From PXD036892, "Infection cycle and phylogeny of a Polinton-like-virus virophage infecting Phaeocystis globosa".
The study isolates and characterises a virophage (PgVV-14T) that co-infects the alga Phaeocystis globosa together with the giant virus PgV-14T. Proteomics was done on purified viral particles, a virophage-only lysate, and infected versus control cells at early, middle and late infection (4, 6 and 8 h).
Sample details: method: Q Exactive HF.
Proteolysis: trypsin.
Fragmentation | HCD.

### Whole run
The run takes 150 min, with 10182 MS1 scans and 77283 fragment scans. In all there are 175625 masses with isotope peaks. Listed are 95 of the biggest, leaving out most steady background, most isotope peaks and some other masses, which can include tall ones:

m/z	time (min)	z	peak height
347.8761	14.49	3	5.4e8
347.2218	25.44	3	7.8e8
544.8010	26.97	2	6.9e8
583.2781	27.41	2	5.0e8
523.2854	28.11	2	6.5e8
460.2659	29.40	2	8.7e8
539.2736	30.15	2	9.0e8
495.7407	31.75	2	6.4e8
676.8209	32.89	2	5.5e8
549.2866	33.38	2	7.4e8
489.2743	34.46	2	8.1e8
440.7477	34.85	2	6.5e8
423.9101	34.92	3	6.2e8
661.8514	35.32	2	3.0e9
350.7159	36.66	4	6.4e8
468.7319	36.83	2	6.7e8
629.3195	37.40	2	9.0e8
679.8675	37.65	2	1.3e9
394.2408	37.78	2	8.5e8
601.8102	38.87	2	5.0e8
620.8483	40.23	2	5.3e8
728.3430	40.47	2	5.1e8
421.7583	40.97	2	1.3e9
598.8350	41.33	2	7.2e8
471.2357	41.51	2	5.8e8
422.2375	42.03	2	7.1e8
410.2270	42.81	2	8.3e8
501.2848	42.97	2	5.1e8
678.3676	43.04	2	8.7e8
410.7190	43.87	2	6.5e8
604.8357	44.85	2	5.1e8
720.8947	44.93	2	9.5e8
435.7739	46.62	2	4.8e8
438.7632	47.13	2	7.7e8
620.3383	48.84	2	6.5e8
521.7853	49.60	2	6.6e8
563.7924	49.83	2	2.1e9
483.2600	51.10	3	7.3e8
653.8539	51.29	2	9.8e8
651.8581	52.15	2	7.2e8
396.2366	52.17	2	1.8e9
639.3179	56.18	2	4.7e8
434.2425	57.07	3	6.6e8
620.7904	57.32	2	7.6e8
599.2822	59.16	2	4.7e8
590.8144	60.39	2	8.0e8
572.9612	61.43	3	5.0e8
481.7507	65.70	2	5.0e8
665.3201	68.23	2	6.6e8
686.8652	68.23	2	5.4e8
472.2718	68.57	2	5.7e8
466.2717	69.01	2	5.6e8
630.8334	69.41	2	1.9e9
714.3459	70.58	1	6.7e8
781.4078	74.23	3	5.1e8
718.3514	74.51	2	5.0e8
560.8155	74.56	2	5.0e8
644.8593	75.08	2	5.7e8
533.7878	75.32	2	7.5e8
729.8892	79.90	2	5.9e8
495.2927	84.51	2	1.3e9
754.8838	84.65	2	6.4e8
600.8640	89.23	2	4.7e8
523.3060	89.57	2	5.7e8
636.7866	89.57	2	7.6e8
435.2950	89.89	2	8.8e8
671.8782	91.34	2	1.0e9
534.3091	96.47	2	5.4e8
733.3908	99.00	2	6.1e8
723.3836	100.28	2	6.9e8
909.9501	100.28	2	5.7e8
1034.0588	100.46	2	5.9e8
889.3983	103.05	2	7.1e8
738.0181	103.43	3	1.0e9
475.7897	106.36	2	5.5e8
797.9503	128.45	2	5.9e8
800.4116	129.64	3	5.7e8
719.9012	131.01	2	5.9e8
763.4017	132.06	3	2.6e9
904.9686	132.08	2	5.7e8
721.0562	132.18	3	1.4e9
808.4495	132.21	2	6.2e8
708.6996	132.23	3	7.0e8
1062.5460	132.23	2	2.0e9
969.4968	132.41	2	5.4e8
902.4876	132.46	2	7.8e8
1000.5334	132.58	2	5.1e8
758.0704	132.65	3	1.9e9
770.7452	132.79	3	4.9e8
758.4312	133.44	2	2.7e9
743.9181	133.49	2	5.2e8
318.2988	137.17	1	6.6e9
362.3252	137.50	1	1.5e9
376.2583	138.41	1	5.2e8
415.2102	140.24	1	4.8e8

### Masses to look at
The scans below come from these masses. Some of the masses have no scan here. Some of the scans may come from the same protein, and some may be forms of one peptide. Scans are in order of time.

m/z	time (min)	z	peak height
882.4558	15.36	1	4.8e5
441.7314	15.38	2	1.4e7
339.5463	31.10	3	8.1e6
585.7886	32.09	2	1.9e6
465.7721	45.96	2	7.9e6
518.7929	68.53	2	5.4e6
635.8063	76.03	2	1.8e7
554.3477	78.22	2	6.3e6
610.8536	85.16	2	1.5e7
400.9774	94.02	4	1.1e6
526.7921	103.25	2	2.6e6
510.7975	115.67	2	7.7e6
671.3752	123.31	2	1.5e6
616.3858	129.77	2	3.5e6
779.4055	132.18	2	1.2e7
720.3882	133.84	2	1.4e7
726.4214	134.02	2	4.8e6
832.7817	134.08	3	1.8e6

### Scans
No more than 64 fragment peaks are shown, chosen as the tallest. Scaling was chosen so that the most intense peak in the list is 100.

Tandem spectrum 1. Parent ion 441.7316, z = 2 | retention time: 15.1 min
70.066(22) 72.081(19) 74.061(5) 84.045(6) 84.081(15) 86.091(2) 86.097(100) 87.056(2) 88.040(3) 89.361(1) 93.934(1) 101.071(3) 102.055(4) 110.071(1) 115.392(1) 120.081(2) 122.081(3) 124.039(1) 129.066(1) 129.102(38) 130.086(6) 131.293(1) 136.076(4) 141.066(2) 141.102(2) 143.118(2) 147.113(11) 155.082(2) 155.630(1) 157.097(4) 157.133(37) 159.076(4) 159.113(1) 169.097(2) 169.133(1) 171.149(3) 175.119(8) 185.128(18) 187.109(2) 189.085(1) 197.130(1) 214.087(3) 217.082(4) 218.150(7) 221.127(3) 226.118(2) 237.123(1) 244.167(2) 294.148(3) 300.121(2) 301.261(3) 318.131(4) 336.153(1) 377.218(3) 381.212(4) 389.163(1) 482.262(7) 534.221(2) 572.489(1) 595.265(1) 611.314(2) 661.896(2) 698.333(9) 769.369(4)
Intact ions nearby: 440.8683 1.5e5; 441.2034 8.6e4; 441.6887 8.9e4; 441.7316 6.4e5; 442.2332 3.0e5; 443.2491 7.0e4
Fragment annotation: y1 +K = 147.113, y2 +A = 218.150, y3 +Y = 381.212, y4 +T = 482.262, y6 +SE = 698.333, y7 +A = 769.369, b2 +LA = 185.128, y1-H2O = 129.102, y1-NH3 = 130.086, a2 = 157.133, a3 = 244.167, internal AS-H2O = 141.066, internal AS = 159.076, internal SE-CO = 189.085, internal SE = 217.082, internal SET-H2O = 300.121, internal SET = 318.131, internal TYA = 336.153, immonium T = 74.061, immonium E-H2O = 84.045, immonium K-NH3 = 84.081, immonium L/I = 86.097, immonium E = 102.055, immonium Y = 136.076
Proposed peptide: LASETYAK
Confidence in the match: 99%
Protein: Glyceraldehyde 3-phosphate dehydrogenase catalytic domain-containing protein (PANT1444_LOCUS10263, A0A7S0HLN7, Phaeocystis antarctica)

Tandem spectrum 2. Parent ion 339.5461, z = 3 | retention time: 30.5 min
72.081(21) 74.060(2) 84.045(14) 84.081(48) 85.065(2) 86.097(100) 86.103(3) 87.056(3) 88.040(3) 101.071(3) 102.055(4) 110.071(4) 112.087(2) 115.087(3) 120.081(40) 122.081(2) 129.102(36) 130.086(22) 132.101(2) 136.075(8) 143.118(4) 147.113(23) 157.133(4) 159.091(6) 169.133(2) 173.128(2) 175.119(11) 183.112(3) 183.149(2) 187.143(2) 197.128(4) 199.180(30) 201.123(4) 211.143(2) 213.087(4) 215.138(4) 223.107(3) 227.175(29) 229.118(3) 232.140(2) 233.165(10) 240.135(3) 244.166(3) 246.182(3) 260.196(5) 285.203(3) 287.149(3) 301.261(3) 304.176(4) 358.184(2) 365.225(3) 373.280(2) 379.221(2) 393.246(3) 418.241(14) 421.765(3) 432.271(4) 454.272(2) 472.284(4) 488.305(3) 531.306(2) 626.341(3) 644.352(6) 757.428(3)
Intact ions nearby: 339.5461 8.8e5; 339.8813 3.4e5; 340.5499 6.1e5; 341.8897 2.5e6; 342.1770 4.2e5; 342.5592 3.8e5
Fragment annotation: y1 +K = 147.113, y1++ = 74.060, y2 +I = 260.196, y3 +L = 373.280, y3++ = 187.143, y4 +D = 488.305, b2 +FR = 304.176, b3 +K = 432.271, b5 +PD = 644.352, b6 +L = 757.428, b6++ = 379.221, y1-H2O = 129.102, y1-NH3 = 130.086, b2-NH3 = 287.149, b5-H2O = 626.341, internal LI-CO = 199.180, internal DL-CO = 201.123, internal PD = 213.087, internal LI = 227.175, internal DL = 229.118, internal RK = 285.203, immonium K-NH3 = 84.081, immonium L/I = 86.097, immonium D = 88.040, immonium R-NH3 = 112.087, immonium F = 120.081
Proposed peptide: FRKPDLIK
Confidence in the match: 99%
Protein: Acetyl-CoA carboxylase (PANT1444_LOCUS14217, A0A7S0EX54, Phaeocystis antarctica)

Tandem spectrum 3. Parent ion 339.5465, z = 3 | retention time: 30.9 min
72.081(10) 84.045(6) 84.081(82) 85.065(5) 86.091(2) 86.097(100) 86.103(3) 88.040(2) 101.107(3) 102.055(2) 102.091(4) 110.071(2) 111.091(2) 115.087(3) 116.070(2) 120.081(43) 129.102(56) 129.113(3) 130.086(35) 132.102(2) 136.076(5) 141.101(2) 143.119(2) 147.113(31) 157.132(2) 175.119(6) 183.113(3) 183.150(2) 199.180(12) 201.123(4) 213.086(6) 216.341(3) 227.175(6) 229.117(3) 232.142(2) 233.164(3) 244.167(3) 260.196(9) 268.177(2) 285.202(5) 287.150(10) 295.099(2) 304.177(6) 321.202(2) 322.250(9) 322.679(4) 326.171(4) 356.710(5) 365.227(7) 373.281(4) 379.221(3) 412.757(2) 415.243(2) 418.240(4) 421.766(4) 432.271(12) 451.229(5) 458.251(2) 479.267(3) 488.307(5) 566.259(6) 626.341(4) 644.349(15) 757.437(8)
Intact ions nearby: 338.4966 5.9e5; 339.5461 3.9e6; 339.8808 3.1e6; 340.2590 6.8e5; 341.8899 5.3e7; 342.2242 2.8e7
Same precursor as scan 2 and at about the same time. Recurring here: that scan's b3, b5, b6, b6++, y1, y2, y3 and y4.
Fragment annotation: y1 +K = 147.113, y2 +I = 260.196, y3 +L = 373.281, y4 +D = 488.307, b2 +FR = 304.177, b3 +K = 432.271, b5 +PD = 644.349, b5++ = 322.679, b6 +L = 757.437, b6++ = 379.221, y1-H2O = 129.102, y1-NH3 = 130.086, b2-NH3 = 287.150, b3-NH3 = 415.243, b5-H2O = 626.341, internal LI-CO = 199.180, internal DL-CO = 201.123, internal PD = 213.086, internal LI = 227.175, internal DL = 229.117, internal RK = 285.202, internal PDL = 326.171, immonium K-NH3 = 84.081, immonium L/I = 86.097, immonium D = 88.040, immonium K = 101.107, immonium F = 120.081, immonium R = 129.113
Proposed peptide: FRKPDLIK
Confidence in the match: 99%
Protein: Acetyl-CoA carboxylase (PANT1444_LOCUS14217, A0A7S0EX54, Phaeocystis antarctica)

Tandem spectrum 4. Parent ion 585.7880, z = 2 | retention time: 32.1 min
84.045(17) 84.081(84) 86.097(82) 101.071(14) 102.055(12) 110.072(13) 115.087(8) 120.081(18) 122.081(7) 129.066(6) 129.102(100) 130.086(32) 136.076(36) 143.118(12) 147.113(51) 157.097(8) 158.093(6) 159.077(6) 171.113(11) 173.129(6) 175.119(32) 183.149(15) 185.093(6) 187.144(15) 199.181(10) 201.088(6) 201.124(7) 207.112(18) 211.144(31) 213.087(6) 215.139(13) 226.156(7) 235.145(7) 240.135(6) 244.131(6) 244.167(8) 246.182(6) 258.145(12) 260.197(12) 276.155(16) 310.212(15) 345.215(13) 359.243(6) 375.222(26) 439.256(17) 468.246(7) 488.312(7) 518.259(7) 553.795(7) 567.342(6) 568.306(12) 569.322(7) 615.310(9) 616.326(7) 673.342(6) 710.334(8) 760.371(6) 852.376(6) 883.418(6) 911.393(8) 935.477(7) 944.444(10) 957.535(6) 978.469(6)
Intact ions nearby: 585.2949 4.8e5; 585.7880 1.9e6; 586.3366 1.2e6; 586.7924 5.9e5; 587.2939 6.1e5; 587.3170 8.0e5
Fragment annotation: y1 +K = 147.113, y2 +L = 260.197, y4 +EV = 488.312, b2 +KD = 244.131, b7 = 911.393, y1-H2O = 129.102, y1-NH3 = 130.086, parent-CH4SO++ = 553.795, immonium E-H2O = 84.045, immonium K-NH3 = 84.081, immonium L/I = 86.097, immonium E = 102.055, immonium Y = 136.076
Proposed peptide: KDM(+15.99)YEEVLK
Confidence in the match: 99%
Protein: Acetyl-CoA carboxylase (PANT1444_LOCUS14217, A0A7S0EX54, Phaeocystis antarctica)

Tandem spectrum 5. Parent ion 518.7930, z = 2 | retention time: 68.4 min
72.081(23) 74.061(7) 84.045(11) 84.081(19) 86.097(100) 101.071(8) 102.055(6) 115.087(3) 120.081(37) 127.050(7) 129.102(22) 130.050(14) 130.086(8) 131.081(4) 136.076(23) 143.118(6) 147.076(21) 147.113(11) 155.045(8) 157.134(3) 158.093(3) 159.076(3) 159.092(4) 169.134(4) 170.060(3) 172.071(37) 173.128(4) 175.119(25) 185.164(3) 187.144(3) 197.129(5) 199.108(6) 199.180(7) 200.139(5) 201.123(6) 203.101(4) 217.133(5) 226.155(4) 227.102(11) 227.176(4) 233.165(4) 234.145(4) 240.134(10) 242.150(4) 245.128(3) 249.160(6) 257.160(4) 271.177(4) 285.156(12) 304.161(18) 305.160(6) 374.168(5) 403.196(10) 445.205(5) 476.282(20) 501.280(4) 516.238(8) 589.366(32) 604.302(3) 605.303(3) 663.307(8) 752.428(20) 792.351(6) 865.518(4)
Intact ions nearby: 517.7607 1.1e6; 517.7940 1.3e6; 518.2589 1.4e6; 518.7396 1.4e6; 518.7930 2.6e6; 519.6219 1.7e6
Fragment annotation: y1 +R = 175.119, y4 +STL = 476.282, y5 +L = 589.366, y6 +Y = 752.428, y7 +L = 865.518, b2 +GN = 172.071, b3 +L = 285.156, y1-NH3 = 158.093, y2-NH3 = 271.177, b2-NH3 = 155.045, a3 = 257.160, internal LS-CO = 173.128, internal LS = 201.123, immonium T = 74.061, immonium L/I = 86.097, immonium Y = 136.076
Proposed peptide: GNLYLSTLR
Confidence in the match: 99%
Protein: Uncharacterized protein (PANT1444_LOCUS7123, A0A7S0HH00, Phaeocystis antarctica)
Another precursor seems to contribute: FPEFPDER, charge 2, m/z 518.74; its peaks: b2 = 245.128, y2 = 304.161, b3 = 374.168, y4 = 516.238, y5 = 663.307, y6 = 792.351

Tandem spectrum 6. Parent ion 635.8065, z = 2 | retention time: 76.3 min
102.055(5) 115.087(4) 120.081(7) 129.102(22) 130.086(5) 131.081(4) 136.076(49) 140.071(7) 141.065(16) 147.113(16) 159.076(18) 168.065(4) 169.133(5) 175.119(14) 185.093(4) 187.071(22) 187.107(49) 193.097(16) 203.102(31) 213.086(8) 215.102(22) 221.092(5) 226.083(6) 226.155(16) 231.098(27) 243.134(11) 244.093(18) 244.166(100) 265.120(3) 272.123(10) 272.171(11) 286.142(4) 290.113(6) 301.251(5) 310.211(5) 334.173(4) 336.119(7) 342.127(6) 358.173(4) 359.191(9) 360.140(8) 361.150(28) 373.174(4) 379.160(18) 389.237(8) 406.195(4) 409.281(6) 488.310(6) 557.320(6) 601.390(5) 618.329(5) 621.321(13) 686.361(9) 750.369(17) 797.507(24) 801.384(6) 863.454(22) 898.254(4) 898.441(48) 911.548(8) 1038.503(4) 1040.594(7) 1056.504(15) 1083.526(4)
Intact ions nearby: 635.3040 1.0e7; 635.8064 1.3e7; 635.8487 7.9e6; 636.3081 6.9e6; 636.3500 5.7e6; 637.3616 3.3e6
Fragment annotation: nothing assigned
Proposed peptide: unassigned

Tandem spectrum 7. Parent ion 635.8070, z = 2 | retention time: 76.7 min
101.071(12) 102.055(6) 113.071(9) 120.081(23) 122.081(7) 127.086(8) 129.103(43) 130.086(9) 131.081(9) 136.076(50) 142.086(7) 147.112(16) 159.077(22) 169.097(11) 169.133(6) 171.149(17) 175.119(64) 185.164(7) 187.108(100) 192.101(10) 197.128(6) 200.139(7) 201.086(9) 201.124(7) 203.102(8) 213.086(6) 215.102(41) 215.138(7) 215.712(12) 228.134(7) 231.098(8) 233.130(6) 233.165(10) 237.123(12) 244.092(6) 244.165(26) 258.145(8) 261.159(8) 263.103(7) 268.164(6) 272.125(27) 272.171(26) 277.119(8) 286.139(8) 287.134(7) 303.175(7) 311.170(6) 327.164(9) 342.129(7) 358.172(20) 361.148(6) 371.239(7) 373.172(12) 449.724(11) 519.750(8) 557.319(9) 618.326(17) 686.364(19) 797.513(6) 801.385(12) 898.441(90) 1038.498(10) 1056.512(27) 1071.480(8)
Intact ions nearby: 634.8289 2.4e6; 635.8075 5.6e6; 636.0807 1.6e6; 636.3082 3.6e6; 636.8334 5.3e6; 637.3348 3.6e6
Fragment annotation: nothing assigned
Proposed peptide: no peptide assigned

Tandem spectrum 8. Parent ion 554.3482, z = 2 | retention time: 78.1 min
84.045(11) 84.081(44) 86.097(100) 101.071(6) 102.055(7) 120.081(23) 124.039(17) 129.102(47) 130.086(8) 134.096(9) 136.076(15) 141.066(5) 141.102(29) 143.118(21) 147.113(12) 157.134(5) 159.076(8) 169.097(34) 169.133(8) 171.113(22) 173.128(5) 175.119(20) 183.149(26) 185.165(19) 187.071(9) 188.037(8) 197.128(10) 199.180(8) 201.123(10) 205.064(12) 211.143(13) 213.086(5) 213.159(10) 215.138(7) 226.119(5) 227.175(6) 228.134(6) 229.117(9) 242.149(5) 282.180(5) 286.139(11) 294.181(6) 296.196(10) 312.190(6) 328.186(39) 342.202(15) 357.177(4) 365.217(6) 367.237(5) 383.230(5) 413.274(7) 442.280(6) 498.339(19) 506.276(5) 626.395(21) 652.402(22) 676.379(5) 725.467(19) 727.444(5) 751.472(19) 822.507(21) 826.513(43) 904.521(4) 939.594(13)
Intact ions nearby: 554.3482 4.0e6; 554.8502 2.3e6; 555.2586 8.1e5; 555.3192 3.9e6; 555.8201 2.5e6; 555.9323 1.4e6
Fragment annotation: y1 +R = 175.119, y4 +PLL = 498.339, y5 +Q = 626.395, y6 +V = 725.467, y7 +T = 826.513, y8 +I = 939.594, b2 +AP = 169.097, b3 +I = 282.180, b4 +T = 383.230, b4-H2O = 365.217, a2 = 141.102, internal PIT-H2O = 294.181, internal PIT = 312.190, immonium Q-NH3 = 84.045, immonium L/I = 86.097, immonium Q = 101.071
Proposed peptide: APITVQPLLR
Confidence in the match: 99%
Protein: Uncharacterized protein (PANT1444_LOCUS5739, A0A7S0E9S5, Phaeocystis antarctica)

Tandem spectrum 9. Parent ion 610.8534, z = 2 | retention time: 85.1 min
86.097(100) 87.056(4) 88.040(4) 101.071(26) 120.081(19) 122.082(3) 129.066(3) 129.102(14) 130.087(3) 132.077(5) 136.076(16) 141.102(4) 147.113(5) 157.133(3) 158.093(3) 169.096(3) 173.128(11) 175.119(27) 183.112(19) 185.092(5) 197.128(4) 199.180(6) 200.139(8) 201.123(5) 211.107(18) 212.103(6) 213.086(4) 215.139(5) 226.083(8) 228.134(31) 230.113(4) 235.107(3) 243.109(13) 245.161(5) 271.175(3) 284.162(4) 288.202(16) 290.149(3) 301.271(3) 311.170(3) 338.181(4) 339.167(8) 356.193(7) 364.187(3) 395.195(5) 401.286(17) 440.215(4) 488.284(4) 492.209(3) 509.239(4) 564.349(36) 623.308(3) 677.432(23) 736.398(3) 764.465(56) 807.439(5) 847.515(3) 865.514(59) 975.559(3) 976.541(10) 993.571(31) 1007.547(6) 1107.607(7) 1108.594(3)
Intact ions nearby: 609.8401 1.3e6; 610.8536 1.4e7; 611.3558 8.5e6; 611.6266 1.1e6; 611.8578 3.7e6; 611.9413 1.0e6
Fragment annotation: y1 +R = 175.119, y2 +L = 288.202, y3 +I = 401.286, y4 +Y = 564.349, y5 +L = 677.432, y6 +S = 764.465, y7 +T = 865.514, y8 +Q = 993.571, y9 +N = 1107.607, b2 +LN = 228.134, b3 +Q = 356.193, y1-NH3 = 158.093, y2-NH3 = 271.175, y8-H2O = 975.559, y8-NH3 = 976.541, y8-H2O++ = 488.284, b2-NH3 = 211.107, b3-H2O = 338.181, b3-NH3 = 339.167, b4-NH3 = 440.215, a2 = 200.139, internal SL-CO = 173.128, internal SL-H2O = 183.112, internal SL = 201.123, internal QT-H2O = 212.103, internal QT = 230.113, internal NQ = 243.109, internal SLY = 364.187, immonium L/I = 86.097, immonium N = 87.056, immonium Q = 101.071, immonium Y = 136.076
Proposed peptide: LNQTSLYILR
Confidence in the match: 99%
Protein: Cytochrome c oxidase subunit 2 (cox2, S5FNK1, Phaeocystis globosa)

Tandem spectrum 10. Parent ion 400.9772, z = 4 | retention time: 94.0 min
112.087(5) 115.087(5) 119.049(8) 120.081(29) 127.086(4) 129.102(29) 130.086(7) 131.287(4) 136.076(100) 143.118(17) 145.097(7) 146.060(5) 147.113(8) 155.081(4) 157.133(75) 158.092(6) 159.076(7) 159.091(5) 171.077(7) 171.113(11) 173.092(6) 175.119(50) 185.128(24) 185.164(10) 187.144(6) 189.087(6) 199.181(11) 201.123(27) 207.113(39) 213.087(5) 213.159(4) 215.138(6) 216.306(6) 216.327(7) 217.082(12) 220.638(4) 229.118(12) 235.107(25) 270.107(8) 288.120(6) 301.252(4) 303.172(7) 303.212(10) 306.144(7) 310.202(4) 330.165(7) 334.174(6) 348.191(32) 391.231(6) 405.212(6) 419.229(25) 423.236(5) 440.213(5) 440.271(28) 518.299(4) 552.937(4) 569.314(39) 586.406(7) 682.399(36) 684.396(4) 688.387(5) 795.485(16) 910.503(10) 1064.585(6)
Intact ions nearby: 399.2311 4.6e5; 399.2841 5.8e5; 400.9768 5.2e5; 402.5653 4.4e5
Fragment annotation: y1 +R = 175.119, y2 +K = 303.212, y3 +H = 440.271, y3++ = 220.638, y4 +E = 569.314, y5 +L = 682.399, y6 +L = 795.485, y7 +D = 910.503, b2 +AI = 185.128, b3 +Y = 348.191, b4 +A = 419.229, b5 +V = 518.299, y1-NH3 = 158.092, y9-H2O = 1064.585, a2 = 157.133, a4 = 391.231, internal AV-CO = 143.118, internal AT-CO = 145.097, internal AT-H2O = 155.081, internal AV = 171.113, internal AT = 173.092, internal TD-CO = 189.087, internal DL-CO = 201.123, internal YA-CO = 207.113, internal TD = 217.082, internal DL = 229.118, internal YA = 235.107, internal ATD-H2O = 270.107, internal ATD = 288.120, internal TDL = 330.165, internal YAV = 334.174, internal YAVA = 405.212, immonium R-NH3 = 112.087, immonium Y = 136.076
Proposed peptide: AIYAVATDLLEHKR as its M+1 isotope
Confidence in the match: 99%
Protein: Carboxymuconolactone decarboxylase-like domain-containing protein (PANT1444_LOCUS12360, A0A7S0ERU0, Phaeocystis antarctica)

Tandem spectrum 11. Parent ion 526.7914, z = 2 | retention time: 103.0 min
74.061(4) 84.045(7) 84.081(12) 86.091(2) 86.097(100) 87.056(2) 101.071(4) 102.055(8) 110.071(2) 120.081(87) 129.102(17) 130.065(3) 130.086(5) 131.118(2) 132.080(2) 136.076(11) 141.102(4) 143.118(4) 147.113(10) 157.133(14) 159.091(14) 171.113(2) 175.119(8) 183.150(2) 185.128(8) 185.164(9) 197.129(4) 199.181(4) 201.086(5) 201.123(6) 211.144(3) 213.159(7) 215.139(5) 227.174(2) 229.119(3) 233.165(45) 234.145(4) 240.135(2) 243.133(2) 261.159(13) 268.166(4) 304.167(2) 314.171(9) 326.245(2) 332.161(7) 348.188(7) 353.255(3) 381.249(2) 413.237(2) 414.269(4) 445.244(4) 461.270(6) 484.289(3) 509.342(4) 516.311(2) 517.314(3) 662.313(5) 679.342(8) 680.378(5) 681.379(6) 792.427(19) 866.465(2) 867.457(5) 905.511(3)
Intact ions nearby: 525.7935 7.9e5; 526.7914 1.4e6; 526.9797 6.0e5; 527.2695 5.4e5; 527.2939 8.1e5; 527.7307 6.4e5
Fragment annotation: y1 +K = 147.113, y2 +S = 234.145, y3 +N = 348.188, y4 +L = 461.270, y5 +W(+31.99) = 679.342, y6 +L = 792.427, y7 +L = 905.511, b2 +FL = 261.159, y1-H2O = 129.102, y1-NH3 = 130.086, y5-NH3 = 662.313, a2 = 233.165, internal LL-CO = 199.181, internal LL = 227.174, internal LW(+31.99)-CO = 304.167, internal LW(+31.99) = 332.161, internal LLW(+31.99) = 445.244, immonium K-NH3 = 84.081, immonium L/I = 86.097, immonium N = 87.056, immonium F = 120.081, immonium W = 159.091
Proposed peptide: FLLW(+31.99)LNSK
Confidence in the match: 90%
Protein: Cytochrome c oxidase subunit 2 (cox2, S5FNK1, Phaeocystis globosa)

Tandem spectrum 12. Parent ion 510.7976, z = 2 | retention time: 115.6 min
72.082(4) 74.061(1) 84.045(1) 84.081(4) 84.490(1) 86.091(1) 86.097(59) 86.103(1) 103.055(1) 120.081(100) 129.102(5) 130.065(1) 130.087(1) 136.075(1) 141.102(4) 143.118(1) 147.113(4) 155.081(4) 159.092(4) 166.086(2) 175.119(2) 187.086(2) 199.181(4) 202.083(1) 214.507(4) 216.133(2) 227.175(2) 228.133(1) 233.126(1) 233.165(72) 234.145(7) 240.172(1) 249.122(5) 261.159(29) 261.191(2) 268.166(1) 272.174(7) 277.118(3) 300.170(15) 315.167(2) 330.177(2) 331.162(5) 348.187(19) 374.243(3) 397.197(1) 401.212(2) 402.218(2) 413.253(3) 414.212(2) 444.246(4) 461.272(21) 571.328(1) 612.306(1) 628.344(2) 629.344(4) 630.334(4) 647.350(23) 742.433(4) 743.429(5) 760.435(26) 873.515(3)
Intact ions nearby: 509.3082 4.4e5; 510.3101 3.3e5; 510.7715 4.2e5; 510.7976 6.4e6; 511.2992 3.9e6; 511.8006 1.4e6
Compared with scan 11, the neutral mass is about 31.99 Da lighter. Shared peaks include scan 11's b2, y1, y2, y3 and y4. Shifted by that mass: that scan's y5 to 647.350, y6 to 760.435, y7 to 873.515.
Fragment annotation: y1 +K = 147.113, y2 +S = 234.145, y3 +N = 348.187, y4 +L = 461.272, y5 +W = 647.350, y6 +L = 760.435, y7 +L = 873.515, b2 +FL = 261.159, b3 +L = 374.243, y1-H2O = 129.102, y1-NH3 = 130.087, y2-H2O = 216.133, y3-H2O = 330.177, y3-NH3 = 331.162, y4-NH3 = 444.246, y5-H2O = 629.344, a2 = 233.165, internal LL-CO = 199.181, internal NS = 202.083, internal LL = 227.175, internal LN = 228.133, internal LW-CO = 272.174, internal LW = 300.170, internal LNS = 315.167, internal LLW = 413.253, internal WLN = 414.212, immonium K-NH3 = 84.081, immonium L/I = 86.097, immonium F = 120.081, immonium W = 159.092
Proposed peptide: FLLWLNSK
Confidence in the match: 99%
Protein: Cytochrome c oxidase subunit 2 (cox2, S5FNK1, Phaeocystis globosa)

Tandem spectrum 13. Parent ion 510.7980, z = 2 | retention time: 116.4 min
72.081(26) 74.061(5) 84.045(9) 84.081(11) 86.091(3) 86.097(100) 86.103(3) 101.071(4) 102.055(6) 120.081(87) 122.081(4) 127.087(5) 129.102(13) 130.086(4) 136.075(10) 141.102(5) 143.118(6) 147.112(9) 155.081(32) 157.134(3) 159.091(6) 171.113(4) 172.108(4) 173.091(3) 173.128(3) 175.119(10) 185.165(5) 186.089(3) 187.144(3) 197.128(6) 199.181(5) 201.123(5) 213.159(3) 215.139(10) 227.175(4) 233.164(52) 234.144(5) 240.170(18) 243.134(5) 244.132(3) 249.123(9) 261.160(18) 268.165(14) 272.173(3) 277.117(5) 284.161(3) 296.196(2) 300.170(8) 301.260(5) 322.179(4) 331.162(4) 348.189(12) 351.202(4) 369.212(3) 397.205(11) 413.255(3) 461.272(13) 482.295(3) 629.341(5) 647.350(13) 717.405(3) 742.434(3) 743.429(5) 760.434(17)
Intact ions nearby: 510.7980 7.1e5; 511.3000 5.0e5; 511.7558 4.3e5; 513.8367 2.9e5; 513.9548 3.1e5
Same precursor as scan 12. Recurring here: that scan's b2, y1, y2, y3, y4, y5 and y6.
Fragment annotation: y1 +K = 147.112, y2 +S = 234.144, y3 +N = 348.189, y4 +L = 461.272, y5 +W = 647.350, y6 +L = 760.434, b2 +FL = 261.160, y1-H2O = 129.102, y1-NH3 = 130.086, y3-NH3 = 331.162, y5-H2O = 629.341, a2 = 233.164, internal LL-CO = 199.181, internal LL = 227.175, internal LW-CO = 272.173, internal LW = 300.170, internal LLW = 413.255, immonium K-NH3 = 84.081, immonium L/I = 86.097, immonium F = 120.081, immonium W = 159.091
Proposed peptide: FLLWLNSK
Confidence in the match: 99%
Protein: Cytochrome c oxidase subunit 2 (cox2, S5FNK1, Phaeocystis globosa)

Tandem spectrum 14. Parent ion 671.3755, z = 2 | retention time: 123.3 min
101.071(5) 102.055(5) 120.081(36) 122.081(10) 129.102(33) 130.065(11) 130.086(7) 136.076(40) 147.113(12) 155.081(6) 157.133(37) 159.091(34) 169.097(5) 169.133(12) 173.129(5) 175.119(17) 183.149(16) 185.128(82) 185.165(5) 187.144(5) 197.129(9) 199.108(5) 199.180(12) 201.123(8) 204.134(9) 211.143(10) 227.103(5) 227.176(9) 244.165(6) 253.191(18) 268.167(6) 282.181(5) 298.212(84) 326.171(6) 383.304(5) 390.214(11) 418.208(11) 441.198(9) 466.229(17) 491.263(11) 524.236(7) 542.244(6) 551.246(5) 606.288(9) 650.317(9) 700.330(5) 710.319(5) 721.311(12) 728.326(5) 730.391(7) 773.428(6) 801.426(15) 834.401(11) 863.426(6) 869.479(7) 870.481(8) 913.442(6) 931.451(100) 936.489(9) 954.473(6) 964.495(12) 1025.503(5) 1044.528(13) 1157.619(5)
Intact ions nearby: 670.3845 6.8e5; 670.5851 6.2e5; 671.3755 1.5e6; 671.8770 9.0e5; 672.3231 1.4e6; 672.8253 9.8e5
Fragment annotation: nothing assigned
Proposed peptide: none found

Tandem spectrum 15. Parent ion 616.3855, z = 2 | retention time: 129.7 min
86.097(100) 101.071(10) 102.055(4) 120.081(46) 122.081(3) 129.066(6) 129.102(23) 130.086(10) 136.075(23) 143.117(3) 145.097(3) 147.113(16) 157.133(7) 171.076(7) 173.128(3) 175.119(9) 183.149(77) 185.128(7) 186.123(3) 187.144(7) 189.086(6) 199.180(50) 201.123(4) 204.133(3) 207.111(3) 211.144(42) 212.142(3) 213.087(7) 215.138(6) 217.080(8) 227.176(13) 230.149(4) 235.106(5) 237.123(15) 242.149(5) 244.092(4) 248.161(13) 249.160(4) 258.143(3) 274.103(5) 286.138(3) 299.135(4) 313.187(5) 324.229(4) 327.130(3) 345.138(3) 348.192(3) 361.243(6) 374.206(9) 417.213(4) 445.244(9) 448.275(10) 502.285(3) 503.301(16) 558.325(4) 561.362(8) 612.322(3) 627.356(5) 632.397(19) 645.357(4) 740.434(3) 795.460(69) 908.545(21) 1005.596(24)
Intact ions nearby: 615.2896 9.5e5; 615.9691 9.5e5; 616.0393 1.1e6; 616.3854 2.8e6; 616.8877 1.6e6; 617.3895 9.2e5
Fragment annotation: y1 +K = 147.113, y2 +T = 248.161, y3 +L = 361.243, y4 +S = 448.275, y5 +L = 561.362, y6 +A = 632.397, y7 +Y = 795.460, y8 +L = 908.545, y9 +P = 1005.596, y9++ = 503.301, b2 +LL = 227.176, b3 +P = 324.229, y1-H2O = 129.102, y1-NH3 = 130.086, y2-H2O = 230.149, a2 = 199.180, internal AL-CO = 157.133, internal LS-CO = 173.128, internal LP-CO = 183.149, internal AL = 185.128, internal LT-CO = 187.144, internal LS = 201.123, internal YA-CO = 207.111, internal LP = 211.144, internal LT = 215.138, internal YA = 235.106, internal LYA = 348.192, internal PLY = 374.206, internal PLYA = 445.244, internal PLYAL = 558.325, internal PLYALS = 645.357, immonium L/I = 86.097, immonium Y = 136.075
Proposed peptide: LLPLYALSLTK
Confidence in the match: 99%
Protein: Uncharacterized protein (PANT1444_LOCUS18655, A0A7S0HZQ0, Phaeocystis antarctica)

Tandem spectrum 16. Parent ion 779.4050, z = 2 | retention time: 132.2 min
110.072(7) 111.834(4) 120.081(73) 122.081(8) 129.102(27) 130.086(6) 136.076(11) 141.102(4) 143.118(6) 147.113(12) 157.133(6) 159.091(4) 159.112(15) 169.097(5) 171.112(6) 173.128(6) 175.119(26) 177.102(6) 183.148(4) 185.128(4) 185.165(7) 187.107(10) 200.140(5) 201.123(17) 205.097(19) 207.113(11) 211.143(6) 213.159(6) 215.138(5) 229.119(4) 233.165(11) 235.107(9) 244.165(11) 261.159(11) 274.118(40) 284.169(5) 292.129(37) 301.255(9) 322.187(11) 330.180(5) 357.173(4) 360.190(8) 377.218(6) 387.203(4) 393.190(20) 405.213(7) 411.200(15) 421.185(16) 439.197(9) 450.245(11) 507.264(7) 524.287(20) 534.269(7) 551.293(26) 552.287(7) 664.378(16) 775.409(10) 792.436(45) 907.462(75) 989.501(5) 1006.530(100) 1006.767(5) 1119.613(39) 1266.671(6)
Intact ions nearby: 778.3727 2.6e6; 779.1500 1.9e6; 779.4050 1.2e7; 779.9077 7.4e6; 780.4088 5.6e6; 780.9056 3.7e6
Fragment annotation: y1 +R = 175.119, y2 +F = 322.187, y3 +Q = 450.245, y4 +T = 551.293, y5 +L = 664.378, y6 +Q = 792.436, y7 +D = 907.462, y8 +V = 1006.530, y9 +I = 1119.613, y10 +F = 1266.671, b2 +FG = 205.097, b3 +S = 292.129, b4 +F = 439.197, y6-NH3 = 775.409, b3-H2O = 274.118, b4-H2O = 421.185, b5-H2O = 534.269, b9-H2O = 989.501, a2 = 177.102, a4 = 411.200, internal IV-CO = 185.165, internal SF-CO = 207.113, internal IV = 213.159, internal LT = 215.138, internal FI-CO = 233.165, internal SF = 235.107, internal FI = 261.159, internal DQL = 357.173, internal GSFI = 405.213, immonium F = 120.081
Proposed peptide: FGSFIVDQLTQFR
Confidence in the match: 99%
Protein: Acetyl-CoA carboxylase (PANT1444_LOCUS14217, A0A7S0EX54, Phaeocystis antarctica)

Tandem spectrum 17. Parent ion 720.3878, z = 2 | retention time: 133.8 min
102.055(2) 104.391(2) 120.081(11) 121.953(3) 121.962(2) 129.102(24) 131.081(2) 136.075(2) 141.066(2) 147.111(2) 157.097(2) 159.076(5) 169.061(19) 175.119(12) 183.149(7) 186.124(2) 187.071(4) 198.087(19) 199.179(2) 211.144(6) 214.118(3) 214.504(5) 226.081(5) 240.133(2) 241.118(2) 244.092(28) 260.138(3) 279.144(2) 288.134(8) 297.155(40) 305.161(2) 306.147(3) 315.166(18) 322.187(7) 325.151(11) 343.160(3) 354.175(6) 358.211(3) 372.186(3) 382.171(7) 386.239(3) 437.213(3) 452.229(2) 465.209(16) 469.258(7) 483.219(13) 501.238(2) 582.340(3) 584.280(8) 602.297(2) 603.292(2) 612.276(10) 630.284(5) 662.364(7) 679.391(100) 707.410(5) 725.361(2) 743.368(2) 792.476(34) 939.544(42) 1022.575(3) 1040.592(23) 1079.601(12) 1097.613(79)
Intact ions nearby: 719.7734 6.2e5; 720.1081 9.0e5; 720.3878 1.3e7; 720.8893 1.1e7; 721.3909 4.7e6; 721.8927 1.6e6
Fragment annotation: y1 +R = 175.119, y2 +F = 322.187, y3 +F = 469.258, y4 +L = 582.340, y5 +P = 679.391, y6 +L = 792.476, y7 +F = 939.544, y8 +T = 1040.592, y9 +G = 1097.613, b2 +EG = 187.071, b3 +G = 244.092, b4 +V = 343.160, y2-NH3 = 305.161, y3-NH3 = 452.229, y5-NH3 = 662.364, y8-H2O = 1022.575, y9-H2O = 1079.601, b2-H2O = 169.061, b3-H2O = 226.081, b4-H2O = 325.151, b5-H2O = 382.171, b6-H2O = 483.219, b7-H2O = 630.284, b8-H2O = 743.368, a1 = 102.055, a2 = 159.076, a4 = 315.166, internal GV-CO = 129.102, internal GV = 157.097, internal LP-CO = 183.149, internal LP = 211.144, internal GGV = 214.118, internal GTF-H2O = 288.134, internal GTF = 306.147, internal FLP = 358.211, immonium F = 120.081
Proposed peptide: EGGVGTFLPLFFR
Confidence in the match: 99%
Protein: Uncharacterized protein (PANT1444_LOCUS7123, A0A7S0HH00, Phaeocystis antarctica)

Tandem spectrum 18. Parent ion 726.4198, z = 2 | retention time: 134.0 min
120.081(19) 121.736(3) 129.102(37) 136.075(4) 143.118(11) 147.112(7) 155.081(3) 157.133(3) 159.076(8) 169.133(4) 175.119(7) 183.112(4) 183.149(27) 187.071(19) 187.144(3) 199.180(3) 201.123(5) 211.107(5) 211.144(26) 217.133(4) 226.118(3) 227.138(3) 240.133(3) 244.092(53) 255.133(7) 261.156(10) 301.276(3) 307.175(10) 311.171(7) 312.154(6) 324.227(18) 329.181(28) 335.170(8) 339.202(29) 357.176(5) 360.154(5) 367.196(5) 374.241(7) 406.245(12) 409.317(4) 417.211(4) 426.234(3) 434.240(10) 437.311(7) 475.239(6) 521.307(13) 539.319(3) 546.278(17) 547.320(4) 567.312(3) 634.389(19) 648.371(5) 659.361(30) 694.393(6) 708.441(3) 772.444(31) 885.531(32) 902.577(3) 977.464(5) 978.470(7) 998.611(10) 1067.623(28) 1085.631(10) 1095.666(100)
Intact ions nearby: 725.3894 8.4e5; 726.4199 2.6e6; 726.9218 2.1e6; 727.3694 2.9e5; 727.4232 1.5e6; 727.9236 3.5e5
Fragment annotation: y1 +R = 175.119, y3 +NW = 475.239, y4 +A = 546.278, y5 +L = 659.361, y6 +I = 772.444, y7 +L = 885.531, y8 +L = 998.611, y9 +P = 1095.666, b2 +GE = 187.071, b3 +G = 244.092, b4 +L = 357.176, b6 +PL = 567.312, a2 = 159.076, a4 = 329.181, a6 = 539.319, internal LP-CO = 183.149, internal LP = 211.144, internal LPL = 324.227, internal LPLL = 437.311
Proposed peptide: GEGLPLLILANWR
Confidence in the match: 99%
Protein: Acetyl-CoA carboxylase (PANT1444_LOCUS14217, A0A7S0EX54, Phaeocystis antarctica)

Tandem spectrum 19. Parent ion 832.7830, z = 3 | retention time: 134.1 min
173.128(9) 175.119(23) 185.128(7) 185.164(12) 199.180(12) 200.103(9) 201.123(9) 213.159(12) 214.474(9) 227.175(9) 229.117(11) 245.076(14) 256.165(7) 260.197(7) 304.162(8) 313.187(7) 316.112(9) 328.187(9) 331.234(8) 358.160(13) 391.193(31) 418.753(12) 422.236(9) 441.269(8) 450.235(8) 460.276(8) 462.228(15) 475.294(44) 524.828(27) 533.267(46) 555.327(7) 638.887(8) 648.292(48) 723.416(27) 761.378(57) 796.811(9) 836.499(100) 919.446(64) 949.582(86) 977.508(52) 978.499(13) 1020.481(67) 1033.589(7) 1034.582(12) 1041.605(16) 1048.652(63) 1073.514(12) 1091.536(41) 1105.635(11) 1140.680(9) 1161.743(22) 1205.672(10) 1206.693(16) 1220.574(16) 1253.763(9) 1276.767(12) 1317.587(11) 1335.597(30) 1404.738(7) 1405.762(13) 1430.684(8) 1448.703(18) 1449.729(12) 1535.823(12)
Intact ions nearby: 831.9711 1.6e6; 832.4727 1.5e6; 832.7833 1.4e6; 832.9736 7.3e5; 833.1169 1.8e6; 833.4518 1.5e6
Fragment annotation: y1 +R = 175.119, y2 +E = 304.162, y3 +S = 391.193, y4 +A = 462.228, y5 +A = 533.267, y6 +D = 648.292, y7 +L = 761.378, y9 +SA = 919.446, y11 +AT = 1091.536, y12 +E = 1220.574, y13 +D = 1335.597, b2 +AL = 185.128, b5 +VRD = 555.327, b7 +PA = 723.416, b8 +I = 836.499, b8++ = 418.753, b9 +L = 949.582, b9++ = 475.294, b10 +V = 1048.652, b10++ = 524.828, b11 +L = 1161.743, b12 +D = 1276.767, b12++ = 638.887, y11-H2O = 1073.514, y13-H2O = 1317.587, y14-H2O = 1430.684, internal LV-CO = 185.164, internal IL-CO = 199.180, internal LD-CO = 201.123, internal LV = 213.159, internal IL = 227.175, internal LD = 229.117, internal DE = 245.076, internal DEA = 316.112, internal VLD = 328.187, internal LDE = 358.160, internal LVLD = 441.269
Proposed peptide: ALVRDPAILVLDEATSALDAASER
Confidence in the match: 99%
Protein: ABC transporter domain-containing protein (PANT1444_LOCUS14849, A0A7S0HPB9, Phaeocystis antarctica)

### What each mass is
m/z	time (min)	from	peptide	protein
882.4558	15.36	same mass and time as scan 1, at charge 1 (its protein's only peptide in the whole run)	LASETYAK	Glyceraldehyde 3-phosphate dehydrogenase catalytic domain-containing protein (A0A7S0HLN7) (rests on one peptide)
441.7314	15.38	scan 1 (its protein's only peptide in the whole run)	LASETYAK	Glyceraldehyde 3-phosphate dehydrogenase catalytic domain-containing protein (A0A7S0HLN7) (rests on one peptide)
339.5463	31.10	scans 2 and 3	FRKPDLIK	Acetyl-CoA carboxylase (A0A7S0EX54)
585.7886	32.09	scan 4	KDM(+15.99)YEEVLK	Acetyl-CoA carboxylase (A0A7S0EX54)
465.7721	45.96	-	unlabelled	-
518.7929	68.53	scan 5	GNLYLSTLR	Uncharacterized protein (A0A7S0HH00)
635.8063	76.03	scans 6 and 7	unlabelled	-
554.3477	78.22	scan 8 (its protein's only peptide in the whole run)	APITVQPLLR	Uncharacterized protein (A0A7S0E9S5) (rests on one peptide)
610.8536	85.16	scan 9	LNQTSLYILR	cox2
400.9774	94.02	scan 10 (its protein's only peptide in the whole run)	AIYAVATDLLEHKR as its M+1 isotope	Carboxymuconolactone decarboxylase-like domain-containing protein (A0A7S0ERU0) (rests on one peptide)
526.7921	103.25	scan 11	FLLW(+31.99)LNSK	cox2
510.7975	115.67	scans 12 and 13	FLLWLNSK	cox2
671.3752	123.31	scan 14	unlabelled	-
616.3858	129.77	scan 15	LLPLYALSLTK	Uncharacterized protein (A0A7S0HZQ0)
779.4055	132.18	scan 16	FGSFIVDQLTQFR	Acetyl-CoA carboxylase (A0A7S0EX54)
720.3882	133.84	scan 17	EGGVGTFLPLFFR	Uncharacterized protein (A0A7S0HH00)
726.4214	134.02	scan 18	GEGLPLLILANWR	Acetyl-CoA carboxylase (A0A7S0EX54)
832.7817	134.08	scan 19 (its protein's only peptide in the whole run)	ALVRDPAILVLDEATSALDAASER	ABC transporter domain-containing protein (A0A7S0HPB9) (rests on one peptide)

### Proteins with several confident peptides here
- Scans 2, 3, 4, 16 and 18: 4 peptides of Acetyl-CoA carboxylase (PANT1444_LOCUS14217, A0A7S0EX54, Phaeocystis antarctica). These scans cover residues 1938-1950, 1957-1978 and 2031-2038 of its 2168 residues.
- Scans 5 and 17: 2 peptides of Uncharacterized protein (PANT1444_LOCUS7123, A0A7S0HH00, Phaeocystis antarctica). These scans cover residues 53-61 and 120-132 of its 200 residues.
- Scans 9, 11, 12 and 13: 2 peptides of Cytochrome c oxidase subunit 2 (cox2, S5FNK1, Phaeocystis globosa). These scans cover residues 200-209 and 240-247 of its 248 residues.